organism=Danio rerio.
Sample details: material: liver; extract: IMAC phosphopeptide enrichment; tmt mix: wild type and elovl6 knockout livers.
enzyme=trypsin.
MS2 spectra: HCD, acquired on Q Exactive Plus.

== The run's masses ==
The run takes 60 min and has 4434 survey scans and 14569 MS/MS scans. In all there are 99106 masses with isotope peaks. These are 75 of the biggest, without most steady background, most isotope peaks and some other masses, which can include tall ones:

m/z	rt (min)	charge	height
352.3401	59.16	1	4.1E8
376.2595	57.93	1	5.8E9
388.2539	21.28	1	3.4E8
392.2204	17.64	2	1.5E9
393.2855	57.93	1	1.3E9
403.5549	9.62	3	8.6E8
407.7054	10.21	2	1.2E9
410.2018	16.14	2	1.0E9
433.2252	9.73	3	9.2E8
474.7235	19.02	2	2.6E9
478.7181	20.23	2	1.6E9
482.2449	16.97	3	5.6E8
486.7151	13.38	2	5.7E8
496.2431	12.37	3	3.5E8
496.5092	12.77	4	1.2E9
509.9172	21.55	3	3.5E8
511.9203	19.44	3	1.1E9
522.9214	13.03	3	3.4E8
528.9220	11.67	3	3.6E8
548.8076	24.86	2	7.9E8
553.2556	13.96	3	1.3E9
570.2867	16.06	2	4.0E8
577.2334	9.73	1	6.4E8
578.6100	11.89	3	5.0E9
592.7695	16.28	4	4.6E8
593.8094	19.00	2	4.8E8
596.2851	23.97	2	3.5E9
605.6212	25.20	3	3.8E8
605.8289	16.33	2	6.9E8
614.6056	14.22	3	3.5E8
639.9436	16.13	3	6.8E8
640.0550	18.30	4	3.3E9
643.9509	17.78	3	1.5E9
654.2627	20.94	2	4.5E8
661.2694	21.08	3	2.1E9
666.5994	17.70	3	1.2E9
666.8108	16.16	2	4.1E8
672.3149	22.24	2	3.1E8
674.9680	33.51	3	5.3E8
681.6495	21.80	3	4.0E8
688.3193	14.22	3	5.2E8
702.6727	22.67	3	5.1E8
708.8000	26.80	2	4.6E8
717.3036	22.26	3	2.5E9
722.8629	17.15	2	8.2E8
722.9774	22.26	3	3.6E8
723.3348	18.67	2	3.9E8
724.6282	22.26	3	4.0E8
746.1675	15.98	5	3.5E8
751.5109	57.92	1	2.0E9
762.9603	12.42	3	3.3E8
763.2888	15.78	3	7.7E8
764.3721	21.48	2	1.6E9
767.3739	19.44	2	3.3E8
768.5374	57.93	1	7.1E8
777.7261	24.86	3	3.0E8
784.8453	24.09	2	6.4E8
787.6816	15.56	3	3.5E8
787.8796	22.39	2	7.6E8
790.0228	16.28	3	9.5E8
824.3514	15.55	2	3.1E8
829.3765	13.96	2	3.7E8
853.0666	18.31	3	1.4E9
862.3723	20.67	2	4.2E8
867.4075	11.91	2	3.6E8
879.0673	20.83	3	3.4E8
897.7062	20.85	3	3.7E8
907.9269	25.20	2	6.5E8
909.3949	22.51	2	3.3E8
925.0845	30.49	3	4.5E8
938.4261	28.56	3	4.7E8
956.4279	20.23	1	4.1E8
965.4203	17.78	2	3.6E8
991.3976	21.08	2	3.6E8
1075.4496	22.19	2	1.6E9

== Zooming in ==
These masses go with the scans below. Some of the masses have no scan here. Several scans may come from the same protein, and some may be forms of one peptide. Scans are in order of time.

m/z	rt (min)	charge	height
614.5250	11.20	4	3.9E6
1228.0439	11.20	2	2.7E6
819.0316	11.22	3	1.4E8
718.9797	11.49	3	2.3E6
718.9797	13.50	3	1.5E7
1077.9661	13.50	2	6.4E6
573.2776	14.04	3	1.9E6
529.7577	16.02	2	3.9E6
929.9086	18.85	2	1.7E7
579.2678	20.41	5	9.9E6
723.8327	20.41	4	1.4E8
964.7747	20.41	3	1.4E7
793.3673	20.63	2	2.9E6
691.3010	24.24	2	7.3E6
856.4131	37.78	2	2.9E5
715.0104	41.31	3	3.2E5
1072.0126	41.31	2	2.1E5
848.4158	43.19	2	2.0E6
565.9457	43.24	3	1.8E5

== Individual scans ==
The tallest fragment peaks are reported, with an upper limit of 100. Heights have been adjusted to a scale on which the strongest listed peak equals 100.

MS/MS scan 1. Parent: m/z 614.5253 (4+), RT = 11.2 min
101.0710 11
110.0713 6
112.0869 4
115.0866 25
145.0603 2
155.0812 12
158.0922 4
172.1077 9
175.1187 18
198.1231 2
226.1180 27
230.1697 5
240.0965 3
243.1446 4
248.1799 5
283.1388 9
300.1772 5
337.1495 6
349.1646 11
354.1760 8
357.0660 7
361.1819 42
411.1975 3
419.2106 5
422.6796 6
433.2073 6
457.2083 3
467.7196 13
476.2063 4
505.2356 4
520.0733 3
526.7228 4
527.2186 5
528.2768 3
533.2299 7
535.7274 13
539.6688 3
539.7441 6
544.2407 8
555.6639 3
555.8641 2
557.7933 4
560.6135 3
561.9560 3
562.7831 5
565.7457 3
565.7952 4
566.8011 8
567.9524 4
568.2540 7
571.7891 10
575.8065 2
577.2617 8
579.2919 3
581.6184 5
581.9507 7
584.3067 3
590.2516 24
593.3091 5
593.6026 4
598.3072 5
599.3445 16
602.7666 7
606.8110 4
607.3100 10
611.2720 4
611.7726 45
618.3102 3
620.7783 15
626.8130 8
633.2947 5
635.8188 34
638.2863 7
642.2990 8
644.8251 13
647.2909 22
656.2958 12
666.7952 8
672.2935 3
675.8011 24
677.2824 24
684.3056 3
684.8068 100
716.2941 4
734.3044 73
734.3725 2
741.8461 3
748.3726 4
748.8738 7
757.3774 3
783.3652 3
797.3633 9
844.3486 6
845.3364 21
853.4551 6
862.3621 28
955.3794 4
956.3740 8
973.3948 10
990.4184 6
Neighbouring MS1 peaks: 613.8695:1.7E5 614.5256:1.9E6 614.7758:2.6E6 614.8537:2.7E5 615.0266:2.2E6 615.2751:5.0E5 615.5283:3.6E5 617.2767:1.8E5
Peptide candidates:
1. (+229.16)-GSRS(+79.97)PASGSGSAGPQQGSGGDGER: 0.75
2. (+229.16)-GS(+79.97)RSPASGSGSAGPQQGSGGDGER: 0.25
Source protein: Acyl-CoA-binding domain-containing protein 5A (acbd5a, Q502L1)
Explained peaks under the best match: 101.07 Imm-Q, 112.09 Imm-R-17, 145.06 internal SG, 155.08 internal GP, 158.09 y1-17, 175.12 y1, 198.12 internal PQ-28, 226.12 internal PQ, 230.17 cleaved tag, 283.14 internal GPQ, 300.18 b4-98(2+), 349.16 b4(2+), 354.18 internal PQQ, 361.18 y3, 411.20 internal GPQQ, 422.68 y9-18(2+), 433.21 b6(2+), 467.72 b7-18(2+), 476.21 y4, 505.24 b8(2+), 528.28 b10-98(2+), 533.23 y5, 535.73 y11-17(2+), 539.74 b9-18(2+), 544.24 y11(2+), 568.25 b10-18(2+), 571.79 b11-98(2+), 577.26 b10(2+), 590.25 y6, 599.34 b4-98, 607.31 b12-98(2+), 611.77 b11-18(2+), 620.78 b11(2+), 635.82 b13-98(2+), 647.29 b12-18(2+), 656.30 b12(2+), 675.80 b13-18(2+), 677.28 y7, 684.81 b13(2+), 716.29 y8-18, 734.30 y8, 748.37 b15-98(2+), 797.36 b15(2+), 844.35 y9-18, 845.34 y9-17, 862.36 y9, 973.39 y10-17, 990.42 y10

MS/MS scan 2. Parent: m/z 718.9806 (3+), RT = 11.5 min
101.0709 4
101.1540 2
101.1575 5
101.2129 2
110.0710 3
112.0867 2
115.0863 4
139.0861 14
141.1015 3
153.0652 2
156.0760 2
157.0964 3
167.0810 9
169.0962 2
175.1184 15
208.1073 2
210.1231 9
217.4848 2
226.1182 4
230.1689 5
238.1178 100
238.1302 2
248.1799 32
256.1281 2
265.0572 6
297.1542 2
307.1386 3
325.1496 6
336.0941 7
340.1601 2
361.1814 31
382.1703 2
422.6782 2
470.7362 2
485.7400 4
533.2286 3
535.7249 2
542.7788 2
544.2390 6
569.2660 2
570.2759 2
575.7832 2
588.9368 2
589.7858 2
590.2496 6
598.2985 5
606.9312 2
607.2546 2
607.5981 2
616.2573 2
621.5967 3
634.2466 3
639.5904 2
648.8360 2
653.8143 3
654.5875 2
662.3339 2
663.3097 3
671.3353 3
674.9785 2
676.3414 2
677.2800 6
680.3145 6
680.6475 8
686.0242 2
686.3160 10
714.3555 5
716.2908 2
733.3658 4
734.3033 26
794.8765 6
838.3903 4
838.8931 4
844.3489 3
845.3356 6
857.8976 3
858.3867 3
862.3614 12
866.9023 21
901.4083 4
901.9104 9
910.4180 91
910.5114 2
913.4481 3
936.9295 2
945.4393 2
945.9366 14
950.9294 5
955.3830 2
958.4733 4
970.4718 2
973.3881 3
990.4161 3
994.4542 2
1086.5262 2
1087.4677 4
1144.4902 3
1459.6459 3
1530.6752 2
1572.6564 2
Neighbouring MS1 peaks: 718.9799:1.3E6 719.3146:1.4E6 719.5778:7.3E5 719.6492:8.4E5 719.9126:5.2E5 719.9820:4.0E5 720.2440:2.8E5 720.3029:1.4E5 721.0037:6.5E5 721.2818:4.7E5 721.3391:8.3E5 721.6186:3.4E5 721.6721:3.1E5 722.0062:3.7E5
Peptide candidates:
1. (+229.16)-SPASGSGS(+79.97)AGPQQGSGGDGER: 0.40
2. (+229.16)-SPASGS(+79.97)GSAGPQQGSGGDGER: 0.30
3. (+229.16)-SPAS(+79.97)GSGSAGPQQGSGGDGER: 0.15
4. (+229.16)-S(+79.97)PASGSGSAGPQQGSGGDGER: 0.10
Source protein: Acyl-CoA-binding domain-containing protein 5A (acbd5a, Q502L1)
Explained peaks under the best match: 101.07 Imm-Q, 112.09 Imm-R-17, 175.12 y1, 226.12 internal AGP, 230.17 cleaved tag, 238.12 internal PAS-18, 256.13 internal PAS, 361.18 y3, 422.68 y9-18(2+), 533.23 y5, 535.72 y11-17(2+), 544.24 y11(2+), 590.25 y6, 677.28 y7, 686.32 precursor-98(3+), 716.29 y8-18, 734.30 y8, 844.35 y9-18, 845.34 y9-17, 862.36 y9, 913.45 b9-98, 970.47 b10-98, 973.39 y10-17, 990.42 y10, 1087.47 y11, 1144.49 y12, 1572.66 y18-98

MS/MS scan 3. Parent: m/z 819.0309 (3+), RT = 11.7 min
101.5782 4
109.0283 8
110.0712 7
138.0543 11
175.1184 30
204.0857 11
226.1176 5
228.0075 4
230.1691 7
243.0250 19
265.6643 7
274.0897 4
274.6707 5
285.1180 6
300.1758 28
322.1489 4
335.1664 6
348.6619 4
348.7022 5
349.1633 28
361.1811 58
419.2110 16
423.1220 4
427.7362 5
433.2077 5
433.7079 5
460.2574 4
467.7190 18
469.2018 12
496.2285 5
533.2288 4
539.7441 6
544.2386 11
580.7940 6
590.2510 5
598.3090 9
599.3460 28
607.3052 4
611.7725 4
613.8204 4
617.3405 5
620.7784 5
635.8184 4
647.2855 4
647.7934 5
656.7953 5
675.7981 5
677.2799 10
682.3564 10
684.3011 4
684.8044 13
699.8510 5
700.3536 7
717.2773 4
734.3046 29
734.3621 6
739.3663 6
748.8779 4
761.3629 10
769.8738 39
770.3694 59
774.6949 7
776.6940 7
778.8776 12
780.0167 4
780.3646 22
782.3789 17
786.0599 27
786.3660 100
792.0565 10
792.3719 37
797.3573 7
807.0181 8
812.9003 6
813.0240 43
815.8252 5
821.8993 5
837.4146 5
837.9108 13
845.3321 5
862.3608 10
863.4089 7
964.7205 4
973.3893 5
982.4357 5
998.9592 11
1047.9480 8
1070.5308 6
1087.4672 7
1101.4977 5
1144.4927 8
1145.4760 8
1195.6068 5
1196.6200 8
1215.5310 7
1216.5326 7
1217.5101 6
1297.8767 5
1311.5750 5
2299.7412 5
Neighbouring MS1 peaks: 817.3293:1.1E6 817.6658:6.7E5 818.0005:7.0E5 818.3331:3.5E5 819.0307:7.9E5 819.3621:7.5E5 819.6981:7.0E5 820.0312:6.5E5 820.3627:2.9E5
Peptide candidates:
1. (+229.16)-GSRS(+79.97)PASGSGSAGPQQGSGGDGER: 0.95
Source protein: Acyl-CoA-binding domain-containing protein 5A (acbd5a, Q502L1)
Explained peaks: 175.12 y1, 226.12 internal PQ, 230.17 cleaved tag, 265.66 b3(2+), 300.18 b4-98(2+), 348.70 b5-98(2+), 349.16 b4(2+), 361.18 y3, 423.12 internal S(+79.97)PAS, 427.74 b7-98(2+), 433.21 b6(2+), 433.71 b6(2+)+i, 467.72 b7-18(2+), 496.23 b8-18(2+), 533.23 y5, 539.74 b9-18(2+), 544.24 y11(2+), 590.25 y6, 599.35 b4-98, 607.31 b12-98(2+), 611.77 b11-18(2+), 620.78 b11(2+), 635.82 b13-98(2+), 647.29 b12-18(2+), 675.80 b13-18(2+), 677.28 y7, 684.80 b13(2+), 717.28 y8-17, 734.30 y8, 786.37 precursor-98(3+), 797.36 b15(2+), 813.02 precursor-18(3+), 845.33 y9-17, 862.36 y9, 973.39 y10-17, 998.96 b21-98(2+), 1047.95 b21(2+), 1087.47 y11, 1144.49 y12, 1215.53 y13, 1216.53 y13+i, 1311.58 b12

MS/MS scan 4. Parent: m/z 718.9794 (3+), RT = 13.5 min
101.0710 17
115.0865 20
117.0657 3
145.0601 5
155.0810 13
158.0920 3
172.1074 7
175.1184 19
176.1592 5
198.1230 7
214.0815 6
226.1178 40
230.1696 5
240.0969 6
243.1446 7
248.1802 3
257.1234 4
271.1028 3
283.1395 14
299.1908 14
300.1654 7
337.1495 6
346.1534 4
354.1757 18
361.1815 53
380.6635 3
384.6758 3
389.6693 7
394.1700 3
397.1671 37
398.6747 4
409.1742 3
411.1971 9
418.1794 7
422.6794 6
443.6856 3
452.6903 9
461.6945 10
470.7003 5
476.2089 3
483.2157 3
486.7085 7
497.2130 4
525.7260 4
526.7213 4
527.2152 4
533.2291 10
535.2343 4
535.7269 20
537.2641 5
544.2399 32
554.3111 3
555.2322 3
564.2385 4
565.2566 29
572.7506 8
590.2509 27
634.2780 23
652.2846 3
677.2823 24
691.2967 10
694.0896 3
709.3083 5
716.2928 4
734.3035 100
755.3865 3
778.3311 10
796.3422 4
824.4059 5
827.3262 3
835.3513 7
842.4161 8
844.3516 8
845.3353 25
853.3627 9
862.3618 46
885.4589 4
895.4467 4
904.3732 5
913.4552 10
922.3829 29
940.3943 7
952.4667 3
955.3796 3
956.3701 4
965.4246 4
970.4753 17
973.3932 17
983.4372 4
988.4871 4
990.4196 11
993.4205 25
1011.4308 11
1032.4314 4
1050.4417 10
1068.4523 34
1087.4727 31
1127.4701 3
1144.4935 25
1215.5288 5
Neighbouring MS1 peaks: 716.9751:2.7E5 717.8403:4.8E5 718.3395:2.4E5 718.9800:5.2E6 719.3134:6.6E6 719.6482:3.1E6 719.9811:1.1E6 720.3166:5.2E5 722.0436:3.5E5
Relative to scan 3, this peptide measures about 300.15 Da lighter. Recurring here: scan 3's y6, y7, y8, y9, y11, y11(2+), y12 and y13. Moved by the same mass: that scan's b12 to 1011.43 (b9 here).
Peptide candidates:
1. (+229.16)-S(+79.97)PASGSGSAGPQQGSGGDGER: 0.99
Source protein: Acyl-CoA-binding domain-containing protein 5A (acbd5a, Q502L1)
Explained peaks: 101.07 Imm-Q, 117.07 internal SG-28, 145.06 internal SG, 155.08 internal GP, 158.09 y1-17, 175.12 y1, 198.12 internal PQ-28, 226.12 internal PQ, 230.17 cleaved tag, 257.12 internal QQ, 283.14 internal GPQ, 354.18 internal PQQ, 361.18 y3, 397.17 b1, 411.20 internal GPQQ, 422.68 y9-18(2+), 476.21 y4, 486.71 y10-18(2+), 533.23 y5, 535.23 y11-18(2+), 535.73 y11-17(2+), 537.26 a3, 544.24 y11(2+), 554.31 b4-98, 564.24 y12-17(2+), 565.26 b3, 572.75 y12(2+), 590.25 y6, 634.28 b4-18, 652.28 b4, 677.28 y7, 691.30 b5-18, 709.31 b5, 716.29 y8-18, 734.30 y8, 755.39 b7-98, 778.33 b6-18, 796.34 b6, 835.35 b7-18, 842.42 b8-98, 844.35 y9-18, 845.34 y9-17, 853.36 b7, 862.36 y9, 913.46 b9-98, 922.38 b8-18, 940.39 b8, 970.48 b10-98, 973.39 y10-17, 983.44 a9, 990.42 y10, 993.42 b9-18, 1011.43 b9, 1050.44 b10-18, 1068.45 b10, 1087.47 y11, 1127.47 y12-17, 1144.49 y12, 1215.53 y13

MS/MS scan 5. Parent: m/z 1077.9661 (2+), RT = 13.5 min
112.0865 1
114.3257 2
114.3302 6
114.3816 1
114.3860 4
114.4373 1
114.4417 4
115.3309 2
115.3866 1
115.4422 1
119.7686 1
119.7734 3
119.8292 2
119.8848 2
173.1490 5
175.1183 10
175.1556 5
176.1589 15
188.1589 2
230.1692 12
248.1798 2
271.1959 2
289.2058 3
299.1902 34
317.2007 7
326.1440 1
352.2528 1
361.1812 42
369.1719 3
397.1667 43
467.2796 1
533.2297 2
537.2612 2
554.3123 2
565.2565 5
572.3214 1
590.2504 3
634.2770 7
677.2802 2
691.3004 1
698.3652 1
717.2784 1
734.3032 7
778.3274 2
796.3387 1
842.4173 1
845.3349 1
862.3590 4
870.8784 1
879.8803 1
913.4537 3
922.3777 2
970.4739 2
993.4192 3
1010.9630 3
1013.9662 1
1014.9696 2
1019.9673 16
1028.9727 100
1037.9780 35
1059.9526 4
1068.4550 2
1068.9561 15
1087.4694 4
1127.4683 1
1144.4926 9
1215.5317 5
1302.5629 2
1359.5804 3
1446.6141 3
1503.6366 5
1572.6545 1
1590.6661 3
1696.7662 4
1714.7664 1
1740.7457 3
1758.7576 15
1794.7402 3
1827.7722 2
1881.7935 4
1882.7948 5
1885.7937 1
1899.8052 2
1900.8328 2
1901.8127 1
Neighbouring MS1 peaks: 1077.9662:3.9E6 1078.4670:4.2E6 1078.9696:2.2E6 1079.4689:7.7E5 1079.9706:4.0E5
The same neutral mass as scan 4, at another charge and at about the same time. Shared peaks include that scan's y5, y6, y7, y8, y9, y11, y12 and y13.
Peptide candidates:
1. (+229.16)-S(+79.97)PASGSGSAGPQQGSGGDGER: 0.99
Source protein: Acyl-CoA-binding domain-containing protein 5A (acbd5a, Q502L1)
Explained peaks: 112.09 Imm-R-17, 175.12 y1, 230.17 cleaved tag, 361.18 y3, 369.17 a1, 397.17 b1, 467.28 b3-98, 533.23 y5, 537.26 a3, 554.31 b4-98, 565.26 b3, 590.25 y6, 634.28 b4-18, 677.28 y7, 691.30 b5-18, 698.37 b6-98, 717.28 y8-17, 734.30 y8, 778.33 b6-18, 796.34 b6, 842.42 b8-98, 845.33 y9-17, 862.36 y9, 870.88 y20-18(2+), 879.88 y20(2+), 913.45 b9-98, 922.38 b8-18, 970.47 b10-98, 993.42 b9-18, 1028.97 precursor-98(2+), 1068.46 b10, 1068.96 precursor-18(2+), 1087.47 y11, 1127.47 y12-17, 1144.49 y12, 1215.53 y13, 1302.56 y14, 1359.58 y15, 1446.61 y16, 1503.64 y17, 1572.65 y18-18, 1590.67 y18, 1696.77 b18-98, 1740.75 y20-18, 1758.76 y20, 1794.74 b18

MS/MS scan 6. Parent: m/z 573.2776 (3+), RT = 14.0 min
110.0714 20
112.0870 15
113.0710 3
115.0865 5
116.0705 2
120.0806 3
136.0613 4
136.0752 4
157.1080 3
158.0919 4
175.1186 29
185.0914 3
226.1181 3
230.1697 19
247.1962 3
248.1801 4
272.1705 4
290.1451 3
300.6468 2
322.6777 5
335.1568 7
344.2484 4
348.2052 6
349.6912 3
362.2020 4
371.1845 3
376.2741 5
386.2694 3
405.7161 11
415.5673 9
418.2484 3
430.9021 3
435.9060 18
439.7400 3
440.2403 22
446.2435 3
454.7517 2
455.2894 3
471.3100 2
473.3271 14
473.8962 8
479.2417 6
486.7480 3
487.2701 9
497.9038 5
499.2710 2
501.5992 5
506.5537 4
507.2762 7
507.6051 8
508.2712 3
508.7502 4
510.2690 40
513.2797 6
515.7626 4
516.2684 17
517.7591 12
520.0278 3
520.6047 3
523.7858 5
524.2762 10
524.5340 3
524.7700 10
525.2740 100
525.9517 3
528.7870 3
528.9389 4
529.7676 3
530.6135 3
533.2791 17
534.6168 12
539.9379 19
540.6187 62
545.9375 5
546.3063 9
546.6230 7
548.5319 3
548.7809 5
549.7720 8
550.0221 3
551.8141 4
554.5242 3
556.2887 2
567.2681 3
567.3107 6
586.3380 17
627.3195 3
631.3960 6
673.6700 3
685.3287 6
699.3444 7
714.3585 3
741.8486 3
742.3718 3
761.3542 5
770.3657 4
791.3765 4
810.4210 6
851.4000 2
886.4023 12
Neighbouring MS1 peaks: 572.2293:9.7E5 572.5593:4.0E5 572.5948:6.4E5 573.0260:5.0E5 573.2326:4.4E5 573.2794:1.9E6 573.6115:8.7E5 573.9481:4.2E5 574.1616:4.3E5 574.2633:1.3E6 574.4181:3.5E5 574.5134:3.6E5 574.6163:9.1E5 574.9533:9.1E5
Peptide candidates:
1. (+229.16)-LQDHSPS(+79.97)PSRER: 0.70
2. (+229.16)-LQDHS(+79.97)PSPSRER: 0.20
Source protein: Tight junction protein ZO-2b isoform X1 (tjp2b, A0AB32U188)
Explained peaks under the best match: 110.07 Imm-H, 112.09 Imm-R-17, 157.11 y1-18, 158.09 y1-17, 175.12 y1, 230.17 cleaved tag, 322.68 y5(2+), 362.20 b4(2+), 405.72 b5(2+), 471.31 b2, 517.76 y9-98(2+), 540.62 precursor-98(3+), 567.27 precursor-18(3+), 586.34 b3, 627.32 y5-17, 810.42 b5

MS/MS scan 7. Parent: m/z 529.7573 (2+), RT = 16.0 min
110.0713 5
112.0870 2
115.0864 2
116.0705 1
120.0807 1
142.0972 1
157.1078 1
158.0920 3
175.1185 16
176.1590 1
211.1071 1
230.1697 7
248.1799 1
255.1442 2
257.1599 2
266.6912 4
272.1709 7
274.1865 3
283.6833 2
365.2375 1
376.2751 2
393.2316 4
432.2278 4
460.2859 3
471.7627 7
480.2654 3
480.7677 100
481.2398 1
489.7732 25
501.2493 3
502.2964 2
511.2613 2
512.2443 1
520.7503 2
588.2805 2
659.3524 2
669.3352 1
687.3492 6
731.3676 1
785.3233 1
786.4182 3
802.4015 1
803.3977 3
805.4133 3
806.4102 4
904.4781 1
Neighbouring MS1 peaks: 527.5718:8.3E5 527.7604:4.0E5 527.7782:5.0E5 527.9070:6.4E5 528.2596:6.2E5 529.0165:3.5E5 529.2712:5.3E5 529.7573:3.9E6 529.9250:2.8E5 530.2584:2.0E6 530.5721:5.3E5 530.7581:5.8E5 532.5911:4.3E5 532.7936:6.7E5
Peptide candidates:
1. (+229.16)-SDS(+79.97)SVVR: 0.70
Source protein: Acyl-CoA-binding domain-containing protein 5A (acbd5a, Q502L1), if the peptide is right
Explained peaks: 112.09 Imm-R-17, 157.11 y1-18, 158.09 y1-17, 175.12 y1, 230.17 cleaved tag, 257.16 y2-17, 274.19 y2, 432.23 b2, 460.29 y4, 480.77 precursor-98(2+), 501.25 b3-98, 520.75 precursor-18(2+), 588.28 b4-98, 687.35 b5-98, 785.32 b5, 786.42 b6-98

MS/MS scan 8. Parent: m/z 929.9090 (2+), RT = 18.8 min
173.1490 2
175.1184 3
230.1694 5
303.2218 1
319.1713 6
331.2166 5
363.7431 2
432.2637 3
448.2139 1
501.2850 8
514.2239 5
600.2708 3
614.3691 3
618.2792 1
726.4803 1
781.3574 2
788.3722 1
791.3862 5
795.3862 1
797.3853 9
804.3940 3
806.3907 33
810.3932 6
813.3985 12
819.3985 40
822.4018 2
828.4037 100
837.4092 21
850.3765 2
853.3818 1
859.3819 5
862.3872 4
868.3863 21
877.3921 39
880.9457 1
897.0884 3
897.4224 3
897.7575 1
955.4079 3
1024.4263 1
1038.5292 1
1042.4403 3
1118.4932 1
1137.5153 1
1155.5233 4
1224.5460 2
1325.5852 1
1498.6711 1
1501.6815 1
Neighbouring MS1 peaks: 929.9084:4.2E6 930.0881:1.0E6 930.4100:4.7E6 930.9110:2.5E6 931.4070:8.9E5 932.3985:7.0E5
Peptide candidates: unidentified

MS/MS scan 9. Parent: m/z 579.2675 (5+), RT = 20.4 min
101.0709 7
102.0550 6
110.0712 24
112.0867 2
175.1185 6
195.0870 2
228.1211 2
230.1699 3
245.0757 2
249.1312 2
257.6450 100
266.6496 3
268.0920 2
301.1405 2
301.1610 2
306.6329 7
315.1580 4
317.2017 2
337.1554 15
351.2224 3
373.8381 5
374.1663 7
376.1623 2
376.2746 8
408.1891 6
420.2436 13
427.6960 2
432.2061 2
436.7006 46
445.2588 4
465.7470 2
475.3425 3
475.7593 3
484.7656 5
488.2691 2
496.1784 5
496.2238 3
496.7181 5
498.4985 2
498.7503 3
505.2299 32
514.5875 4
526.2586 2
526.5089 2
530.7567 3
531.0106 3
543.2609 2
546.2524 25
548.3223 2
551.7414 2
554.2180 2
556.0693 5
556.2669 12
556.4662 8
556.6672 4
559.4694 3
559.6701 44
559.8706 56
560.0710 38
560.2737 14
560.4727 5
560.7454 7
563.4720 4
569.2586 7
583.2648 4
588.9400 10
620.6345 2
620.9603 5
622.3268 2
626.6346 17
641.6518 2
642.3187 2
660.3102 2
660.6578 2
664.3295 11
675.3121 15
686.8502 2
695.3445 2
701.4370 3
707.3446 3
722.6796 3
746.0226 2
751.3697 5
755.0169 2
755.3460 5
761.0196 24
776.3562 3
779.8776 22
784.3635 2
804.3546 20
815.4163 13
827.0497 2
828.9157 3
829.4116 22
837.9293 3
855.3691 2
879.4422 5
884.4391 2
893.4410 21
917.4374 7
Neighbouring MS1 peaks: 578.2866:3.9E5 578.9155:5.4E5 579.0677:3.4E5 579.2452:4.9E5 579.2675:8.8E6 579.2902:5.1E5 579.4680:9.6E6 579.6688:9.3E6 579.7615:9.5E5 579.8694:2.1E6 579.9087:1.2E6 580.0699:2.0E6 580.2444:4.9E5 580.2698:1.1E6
Peptide candidates:
1. (+229.16)-SQDDELLGREEGVQHGGEDGRGS(+79.97)R: 0.99
Source protein: Acyl-CoA-binding domain-containing protein 5A (acbd5a, Q502L1)
Explained peaks: 101.07 Imm-Q, 102.06 Imm-E, 110.07 Imm-H, 112.09 Imm-R-17, 175.12 y1, 195.09 internal HG, 230.17 cleaved tag, 245.08 internal DE, 257.65 y5-98(2+), 301.16 y3-98, 306.63 y5(2+), 315.16 y6-98(2+), 317.20 b1, 408.19 y8-98(2+), 436.70 y9-98(2+), 445.26 b2, 505.23 y10-98(2+), 543.26 b3-17, 554.22 y10(2+), 559.67 precursor-98(5+), 559.87 precursor-98(5+)+i, 560.07 precursor-98(5+)+2i, 560.27 precursor-98(5+)+3i, 569.26 y11-98(2+), 622.33 b9(2+), 641.65 b15(3+), 660.66 b16(3+), 675.31 b4, 686.85 b10(2+), 722.68 b18(3+), 751.37 b11(2+), 761.02 b19(3+), 776.36 a5, 779.88 b12(2+), 804.35 b5, 829.41 b13(2+), 884.44 b14-18(2+), 893.44 b14(2+), 917.44 b6

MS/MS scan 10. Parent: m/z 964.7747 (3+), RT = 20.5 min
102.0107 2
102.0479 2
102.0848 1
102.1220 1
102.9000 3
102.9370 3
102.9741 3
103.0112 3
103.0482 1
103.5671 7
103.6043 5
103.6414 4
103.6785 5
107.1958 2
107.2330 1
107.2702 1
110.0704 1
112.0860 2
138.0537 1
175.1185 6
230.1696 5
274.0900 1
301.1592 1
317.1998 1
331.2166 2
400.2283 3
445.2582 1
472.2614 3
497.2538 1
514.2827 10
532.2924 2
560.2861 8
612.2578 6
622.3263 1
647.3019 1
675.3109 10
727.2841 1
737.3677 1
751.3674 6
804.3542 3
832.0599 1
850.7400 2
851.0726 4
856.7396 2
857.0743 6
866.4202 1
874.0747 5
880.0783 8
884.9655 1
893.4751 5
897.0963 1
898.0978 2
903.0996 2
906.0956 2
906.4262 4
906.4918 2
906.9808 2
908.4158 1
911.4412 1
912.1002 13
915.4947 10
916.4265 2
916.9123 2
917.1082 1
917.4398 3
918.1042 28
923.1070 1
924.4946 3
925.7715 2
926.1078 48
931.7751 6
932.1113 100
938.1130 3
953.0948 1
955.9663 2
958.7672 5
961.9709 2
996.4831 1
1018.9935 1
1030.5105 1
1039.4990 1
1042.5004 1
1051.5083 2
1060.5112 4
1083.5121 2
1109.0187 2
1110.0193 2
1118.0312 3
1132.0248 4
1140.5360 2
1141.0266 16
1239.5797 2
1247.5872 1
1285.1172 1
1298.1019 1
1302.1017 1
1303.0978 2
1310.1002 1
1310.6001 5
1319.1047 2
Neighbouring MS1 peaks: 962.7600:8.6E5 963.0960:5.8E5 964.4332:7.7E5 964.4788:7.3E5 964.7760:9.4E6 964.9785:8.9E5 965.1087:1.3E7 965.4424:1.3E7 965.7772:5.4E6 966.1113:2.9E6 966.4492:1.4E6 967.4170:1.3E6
Same neutral mass as scan 9, at another charge and at about the same time. Shared peaks include scan 9's b1, b2, b4, b5, b6, b9(2+), b11(2+) and y1.
Peptide candidates:
1. (+229.16)-SQDDELLGREEGVQHGGEDGRGS(+79.97)R: 0.99
Source protein: Acyl-CoA-binding domain-containing protein 5A (acbd5a, Q502L1)
Explained peaks: 110.07 Imm-H, 112.09 Imm-R-17, 175.12 y1, 230.17 cleaved tag, 301.16 y3-98, 317.20 b1, 445.26 b2, 514.28 y5-98, 532.29 a3, 560.29 b3, 612.26 y5, 622.33 b9(2+), 647.30 y13-98(2+), 675.31 b4, 727.28 y6, 751.37 b11(2+), 804.35 b5, 917.44 b6, 932.11 precursor-98(3+), 958.77 precursor-18(3+), 961.97 b15(2+), 1018.99 b17(2+), 1030.51 b7, 1060.51 y20-98(2+), 1083.51 b18(2+), 1118.03 y21-98(2+), 1132.02 b19-18(2+), 1141.03 b19(2+), 1239.58 y23-98(2+), 1247.59 b21(2+), 1310.60 b23-98(2+)

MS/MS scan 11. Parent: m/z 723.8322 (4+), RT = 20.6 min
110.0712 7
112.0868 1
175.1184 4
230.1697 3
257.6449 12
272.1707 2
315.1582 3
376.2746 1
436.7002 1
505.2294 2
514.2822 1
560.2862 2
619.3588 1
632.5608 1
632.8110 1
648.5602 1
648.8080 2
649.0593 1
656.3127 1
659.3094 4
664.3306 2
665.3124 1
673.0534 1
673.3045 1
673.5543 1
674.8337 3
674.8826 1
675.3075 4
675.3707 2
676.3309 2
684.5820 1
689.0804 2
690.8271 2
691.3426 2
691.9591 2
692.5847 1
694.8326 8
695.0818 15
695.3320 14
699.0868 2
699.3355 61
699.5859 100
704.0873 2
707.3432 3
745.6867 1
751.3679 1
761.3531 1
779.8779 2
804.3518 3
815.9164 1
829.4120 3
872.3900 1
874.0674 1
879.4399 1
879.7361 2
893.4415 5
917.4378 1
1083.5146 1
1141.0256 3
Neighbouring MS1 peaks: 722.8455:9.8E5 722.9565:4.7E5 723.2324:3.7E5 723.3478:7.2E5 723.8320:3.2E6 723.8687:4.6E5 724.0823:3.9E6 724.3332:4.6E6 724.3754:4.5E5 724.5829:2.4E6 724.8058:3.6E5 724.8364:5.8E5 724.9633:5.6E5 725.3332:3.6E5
The same neutral mass as scan 9, in a different charge state and at about the same time. The peaks in common include that scan's b4, b5, b6, b11(2+), b12(2+), b13(2+), b14(2+) and y1.
Peptide candidates:
1. (+229.16)-SQDDELLGREEGVQHGGEDGRGS(+79.97)R: 0.99
Source protein: Acyl-CoA-binding domain-containing protein 5A (acbd5a, Q502L1)
Explained peaks: 110.07 Imm-H, 112.09 Imm-R-17, 175.12 y1, 230.17 cleaved tag, 257.64 y5-98(2+), 315.16 y6-98(2+), 436.70 y9-98(2+), 505.23 y10-98(2+), 514.28 y5-98, 560.29 b3, 675.31 b4, 699.34 precursor-98(4+), 699.59 precursor-98(4+)+i, 751.37 b11(2+), 779.88 b12(2+), 804.35 b5, 829.41 b13(2+), 872.39 y9-98, 893.44 b14(2+), 917.44 b6, 1083.51 b18(2+), 1141.03 b19(2+)

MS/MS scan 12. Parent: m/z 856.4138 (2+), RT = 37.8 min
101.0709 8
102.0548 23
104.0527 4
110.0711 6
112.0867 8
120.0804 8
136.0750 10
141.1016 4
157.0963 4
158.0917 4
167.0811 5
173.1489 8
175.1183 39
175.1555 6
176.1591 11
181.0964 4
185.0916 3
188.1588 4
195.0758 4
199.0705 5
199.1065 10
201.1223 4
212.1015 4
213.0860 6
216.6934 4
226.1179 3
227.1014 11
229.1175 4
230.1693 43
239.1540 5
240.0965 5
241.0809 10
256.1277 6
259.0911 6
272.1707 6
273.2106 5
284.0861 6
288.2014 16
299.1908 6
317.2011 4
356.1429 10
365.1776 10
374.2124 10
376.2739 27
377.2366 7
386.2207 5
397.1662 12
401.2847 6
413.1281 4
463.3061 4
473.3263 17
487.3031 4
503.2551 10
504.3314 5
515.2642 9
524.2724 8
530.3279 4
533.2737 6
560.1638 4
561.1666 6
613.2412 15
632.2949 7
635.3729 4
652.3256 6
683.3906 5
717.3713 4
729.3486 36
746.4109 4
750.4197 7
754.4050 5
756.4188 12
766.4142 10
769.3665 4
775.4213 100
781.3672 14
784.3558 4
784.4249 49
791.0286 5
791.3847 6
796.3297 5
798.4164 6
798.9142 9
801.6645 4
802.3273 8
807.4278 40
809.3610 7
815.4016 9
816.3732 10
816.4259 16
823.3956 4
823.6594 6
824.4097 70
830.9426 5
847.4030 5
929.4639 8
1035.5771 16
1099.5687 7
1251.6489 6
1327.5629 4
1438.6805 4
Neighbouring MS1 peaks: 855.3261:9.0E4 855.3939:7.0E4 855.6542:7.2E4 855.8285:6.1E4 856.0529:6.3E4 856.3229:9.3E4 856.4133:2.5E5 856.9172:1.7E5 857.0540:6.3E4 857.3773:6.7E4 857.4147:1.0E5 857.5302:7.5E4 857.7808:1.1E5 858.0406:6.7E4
Peptide candidates:
1. (+229.16)-SS(+79.97)EPVM(+15.99)PEEILR: 0.50
2. (+229.16)-S(+79.97)SEPVM(+15.99)PEEILR: 0.45
Source protein: Tight junction protein ZO-2b isoform X1 (tjp2b, A0AB32U188)
Explained peaks under the best match: 102.05 Imm-E, 104.05 Imm-M, 112.09 Imm-R-17, 158.09 y1-17, 175.12 y1, 230.17 cleaved tag, 288.20 y2, 317.20 b1, 386.22 b2-98, 401.28 y3, 515.26 b3-98, 530.33 y4, 613.24 b3, 756.42 y6, 781.37 a5, 807.43 precursor-98(2+), 809.36 b5, 824.41 precursor-64(2+), 847.40 precursor-18(2+), 1035.58 y9-64, 1099.57 y9

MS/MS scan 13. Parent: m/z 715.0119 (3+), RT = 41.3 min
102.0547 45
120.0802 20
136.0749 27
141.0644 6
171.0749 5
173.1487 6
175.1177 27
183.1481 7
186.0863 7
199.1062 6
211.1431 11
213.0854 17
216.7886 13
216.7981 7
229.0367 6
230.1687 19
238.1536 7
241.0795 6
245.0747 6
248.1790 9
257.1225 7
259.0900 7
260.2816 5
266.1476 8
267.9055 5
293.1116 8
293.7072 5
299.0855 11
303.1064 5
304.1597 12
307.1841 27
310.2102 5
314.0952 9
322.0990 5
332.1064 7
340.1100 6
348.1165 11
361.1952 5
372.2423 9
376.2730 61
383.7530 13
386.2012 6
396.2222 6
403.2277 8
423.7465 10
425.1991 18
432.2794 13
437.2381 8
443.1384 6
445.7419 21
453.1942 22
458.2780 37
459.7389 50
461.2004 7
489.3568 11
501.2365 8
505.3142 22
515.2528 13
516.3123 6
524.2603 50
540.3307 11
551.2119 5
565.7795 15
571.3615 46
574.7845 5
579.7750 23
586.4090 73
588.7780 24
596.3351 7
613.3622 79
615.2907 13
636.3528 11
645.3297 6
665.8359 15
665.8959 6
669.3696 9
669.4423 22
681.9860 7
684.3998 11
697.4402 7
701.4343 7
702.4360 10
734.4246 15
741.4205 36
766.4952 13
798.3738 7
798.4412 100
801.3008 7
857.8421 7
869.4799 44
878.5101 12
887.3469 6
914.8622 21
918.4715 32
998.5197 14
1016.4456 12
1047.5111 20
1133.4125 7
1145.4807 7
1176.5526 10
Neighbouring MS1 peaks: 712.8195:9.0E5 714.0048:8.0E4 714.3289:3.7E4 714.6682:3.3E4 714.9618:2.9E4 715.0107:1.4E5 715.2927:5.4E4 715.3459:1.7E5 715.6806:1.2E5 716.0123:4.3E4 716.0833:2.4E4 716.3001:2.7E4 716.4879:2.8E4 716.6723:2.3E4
Peptide candidates:
1. (+229.16)-VELYS(+79.97)DEEAGGAPLVER: 0.99
Source protein: IKAROS family zinc finger 4 (ikzf4, A0A8M3AMX3)
Explained peaks: 102.05 Imm-E, 136.07 Imm-Y, 175.12 y1, 186.09 internal AGG, 230.17 cleaved tag, 257.12 internal AGGA, 304.16 y2, 307.18 y5(2+), 310.21 internal PLV, 386.20 y3-17, 403.23 y3, 458.28 b2, 516.31 y4, 571.36 b3, 596.34 y5-17, 613.36 y5, 684.40 y6, 734.42 b4, 741.42 y7, 798.44 y8, 869.48 y9, 918.47 b6-98, 998.52 y10, 1016.45 b6, 1047.51 b7-98, 1145.48 b7, 1176.55 b8-98

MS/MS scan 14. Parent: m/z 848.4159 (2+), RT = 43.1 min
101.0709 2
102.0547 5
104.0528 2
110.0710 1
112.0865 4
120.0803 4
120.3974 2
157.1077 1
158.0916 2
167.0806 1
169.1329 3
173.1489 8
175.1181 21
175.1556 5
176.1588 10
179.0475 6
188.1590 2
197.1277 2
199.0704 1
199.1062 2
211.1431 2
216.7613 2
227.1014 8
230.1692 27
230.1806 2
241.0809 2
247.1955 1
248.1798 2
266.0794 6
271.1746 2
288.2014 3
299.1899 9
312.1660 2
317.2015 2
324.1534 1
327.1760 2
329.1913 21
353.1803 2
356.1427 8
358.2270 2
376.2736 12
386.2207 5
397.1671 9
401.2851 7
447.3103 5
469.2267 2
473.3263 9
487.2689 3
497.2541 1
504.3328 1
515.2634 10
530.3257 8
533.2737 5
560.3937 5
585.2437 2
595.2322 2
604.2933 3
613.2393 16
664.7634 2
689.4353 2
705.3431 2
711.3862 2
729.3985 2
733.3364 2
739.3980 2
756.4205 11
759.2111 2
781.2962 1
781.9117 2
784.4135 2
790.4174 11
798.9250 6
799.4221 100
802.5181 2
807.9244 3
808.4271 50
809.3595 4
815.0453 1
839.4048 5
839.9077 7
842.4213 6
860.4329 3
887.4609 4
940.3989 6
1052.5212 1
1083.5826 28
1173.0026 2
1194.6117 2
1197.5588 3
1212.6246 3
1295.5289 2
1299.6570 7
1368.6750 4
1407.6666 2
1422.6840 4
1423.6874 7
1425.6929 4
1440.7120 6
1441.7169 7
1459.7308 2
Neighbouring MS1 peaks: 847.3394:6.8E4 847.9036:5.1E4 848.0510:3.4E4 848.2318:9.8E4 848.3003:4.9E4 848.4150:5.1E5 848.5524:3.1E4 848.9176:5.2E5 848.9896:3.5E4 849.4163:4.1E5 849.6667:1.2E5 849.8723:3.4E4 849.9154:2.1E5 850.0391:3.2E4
Peptide candidates:
1. (+229.16)-S(+79.97)SEPVMPEEILR: 0.98
Source protein: Tight junction protein ZO-2b isoform X1 (tjp2b, A0AB32U188)
Explained peaks: 102.05 Imm-E, 104.05 Imm-M, 112.09 Imm-R-17, 157.11 y1-18, 158.09 y1-17, 169.13 internal PV-28, 175.12 y1, 197.13 internal PV, 199.11 internal EP-28, 227.10 internal EP, 230.17 cleaved tag, 271.17 y2-17, 288.20 y2, 356.14 internal PEE, 386.22 b2-98, 397.17 b1, 401.29 y3, 469.23 internal PEEI, 515.26 b3-98, 530.33 y4, 585.24 a3, 595.23 b3-18, 613.24 b3, 711.39 b5-98, 739.40 y6-17, 756.42 y6, 799.42 precursor-98(2+), 809.36 b5, 839.40 precursor-18(2+), 839.91 precursor-18(2+)+i, 842.42 b6-98, 887.46 y7, 940.40 b6, 1083.58 y9, 1194.61 y10-18, 1197.56 b9-98, 1212.62 y10, 1295.53 b9, 1299.66 y11

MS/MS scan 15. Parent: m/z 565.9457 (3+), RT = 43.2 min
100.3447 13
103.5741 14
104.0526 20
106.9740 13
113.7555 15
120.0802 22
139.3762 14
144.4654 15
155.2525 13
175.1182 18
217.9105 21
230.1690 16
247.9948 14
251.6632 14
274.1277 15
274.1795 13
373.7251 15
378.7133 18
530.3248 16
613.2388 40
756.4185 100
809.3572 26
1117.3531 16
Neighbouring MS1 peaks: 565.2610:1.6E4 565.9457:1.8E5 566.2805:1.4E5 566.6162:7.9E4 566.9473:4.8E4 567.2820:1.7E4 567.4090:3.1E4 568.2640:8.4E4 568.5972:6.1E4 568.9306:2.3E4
Peptide candidates:
1. (+229.16)-SS(+79.97)EPVMPEEILR: 0.45
2. (+229.16)-S(+79.97)SEPVMPEEILR: 0.45
Source protein: Tight junction protein ZO-2b isoform X1 (tjp2b, A0AB32U188)
Explained peaks under the best match: 104.05 Imm-M, 175.12 y1, 230.17 cleaved tag, 378.71 y6(2+), 530.32 y4, 613.24 b3, 756.42 y6, 809.36 b5

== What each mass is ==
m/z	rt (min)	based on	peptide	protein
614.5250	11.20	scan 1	(+229.16)-GSRS(+79.97)PASGSGSAGPQQGSGGDGER (site uncertain)	acbd5a
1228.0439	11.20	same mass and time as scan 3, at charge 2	(+229.16)-GSRS(+79.97)PASGSGSAGPQQGSGGDGER	acbd5a
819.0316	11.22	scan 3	(+229.16)-GSRS(+79.97)PASGSGSAGPQQGSGGDGER	acbd5a
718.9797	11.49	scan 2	(+229.16)-SPASGSGS(+79.97)AGPQQGSGGDGER (site uncertain)	acbd5a
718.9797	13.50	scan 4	(+229.16)-S(+79.97)PASGSGSAGPQQGSGGDGER	acbd5a
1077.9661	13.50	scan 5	(+229.16)-S(+79.97)PASGSGSAGPQQGSGGDGER	acbd5a
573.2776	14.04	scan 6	(+229.16)-LQDHSPS(+79.97)PSRER (site uncertain)	tjp2b
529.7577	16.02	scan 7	(+229.16)-SDS(+79.97)SVVR (uncertain)	acbd5a, if the peptide is right
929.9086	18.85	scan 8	unknown	-
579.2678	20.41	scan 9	(+229.16)-SQDDELLGREEGVQHGGEDGRGS(+79.97)R	acbd5a
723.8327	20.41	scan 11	(+229.16)-SQDDELLGREEGVQHGGEDGRGS(+79.97)R	acbd5a
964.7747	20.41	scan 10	(+229.16)-SQDDELLGREEGVQHGGEDGRGS(+79.97)R	acbd5a
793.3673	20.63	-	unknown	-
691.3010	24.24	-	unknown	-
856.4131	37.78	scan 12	(+229.16)-SS(+79.97)EPVM(+15.99)PEEILR (site uncertain)	tjp2b
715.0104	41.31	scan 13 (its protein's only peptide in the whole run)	(+229.16)-VELYS(+79.97)DEEAGGAPLVER	ikzf4 (rests on one peptide)
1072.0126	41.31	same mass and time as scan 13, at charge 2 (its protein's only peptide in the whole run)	(+229.16)-VELYS(+79.97)DEEAGGAPLVER	ikzf4 (rests on one peptide)
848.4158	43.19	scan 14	(+229.16)-S(+79.97)SEPVMPEEILR	tjp2b
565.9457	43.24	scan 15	(+229.16)-SS(+79.97)EPVMPEEILR (site uncertain)	tjp2b

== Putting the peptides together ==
- Scans 1, 2, 3, 4, 5, 9, 10 and 11: 3 peptides of Acyl-CoA-binding domain-containing protein 5A (acbd5a, Q502L1). These scans cover residues 329-352 and 375-398 of its 501 residues. Scan 7 may belong here too.
- Scans 6, 12, 14 and 15: 2 peptides of Tight junction protein ZO-2b isoform X1 (tjp2b, A0AB32U188). These scans cover residues 329-340 and 1007-1018 of its 1251 residues.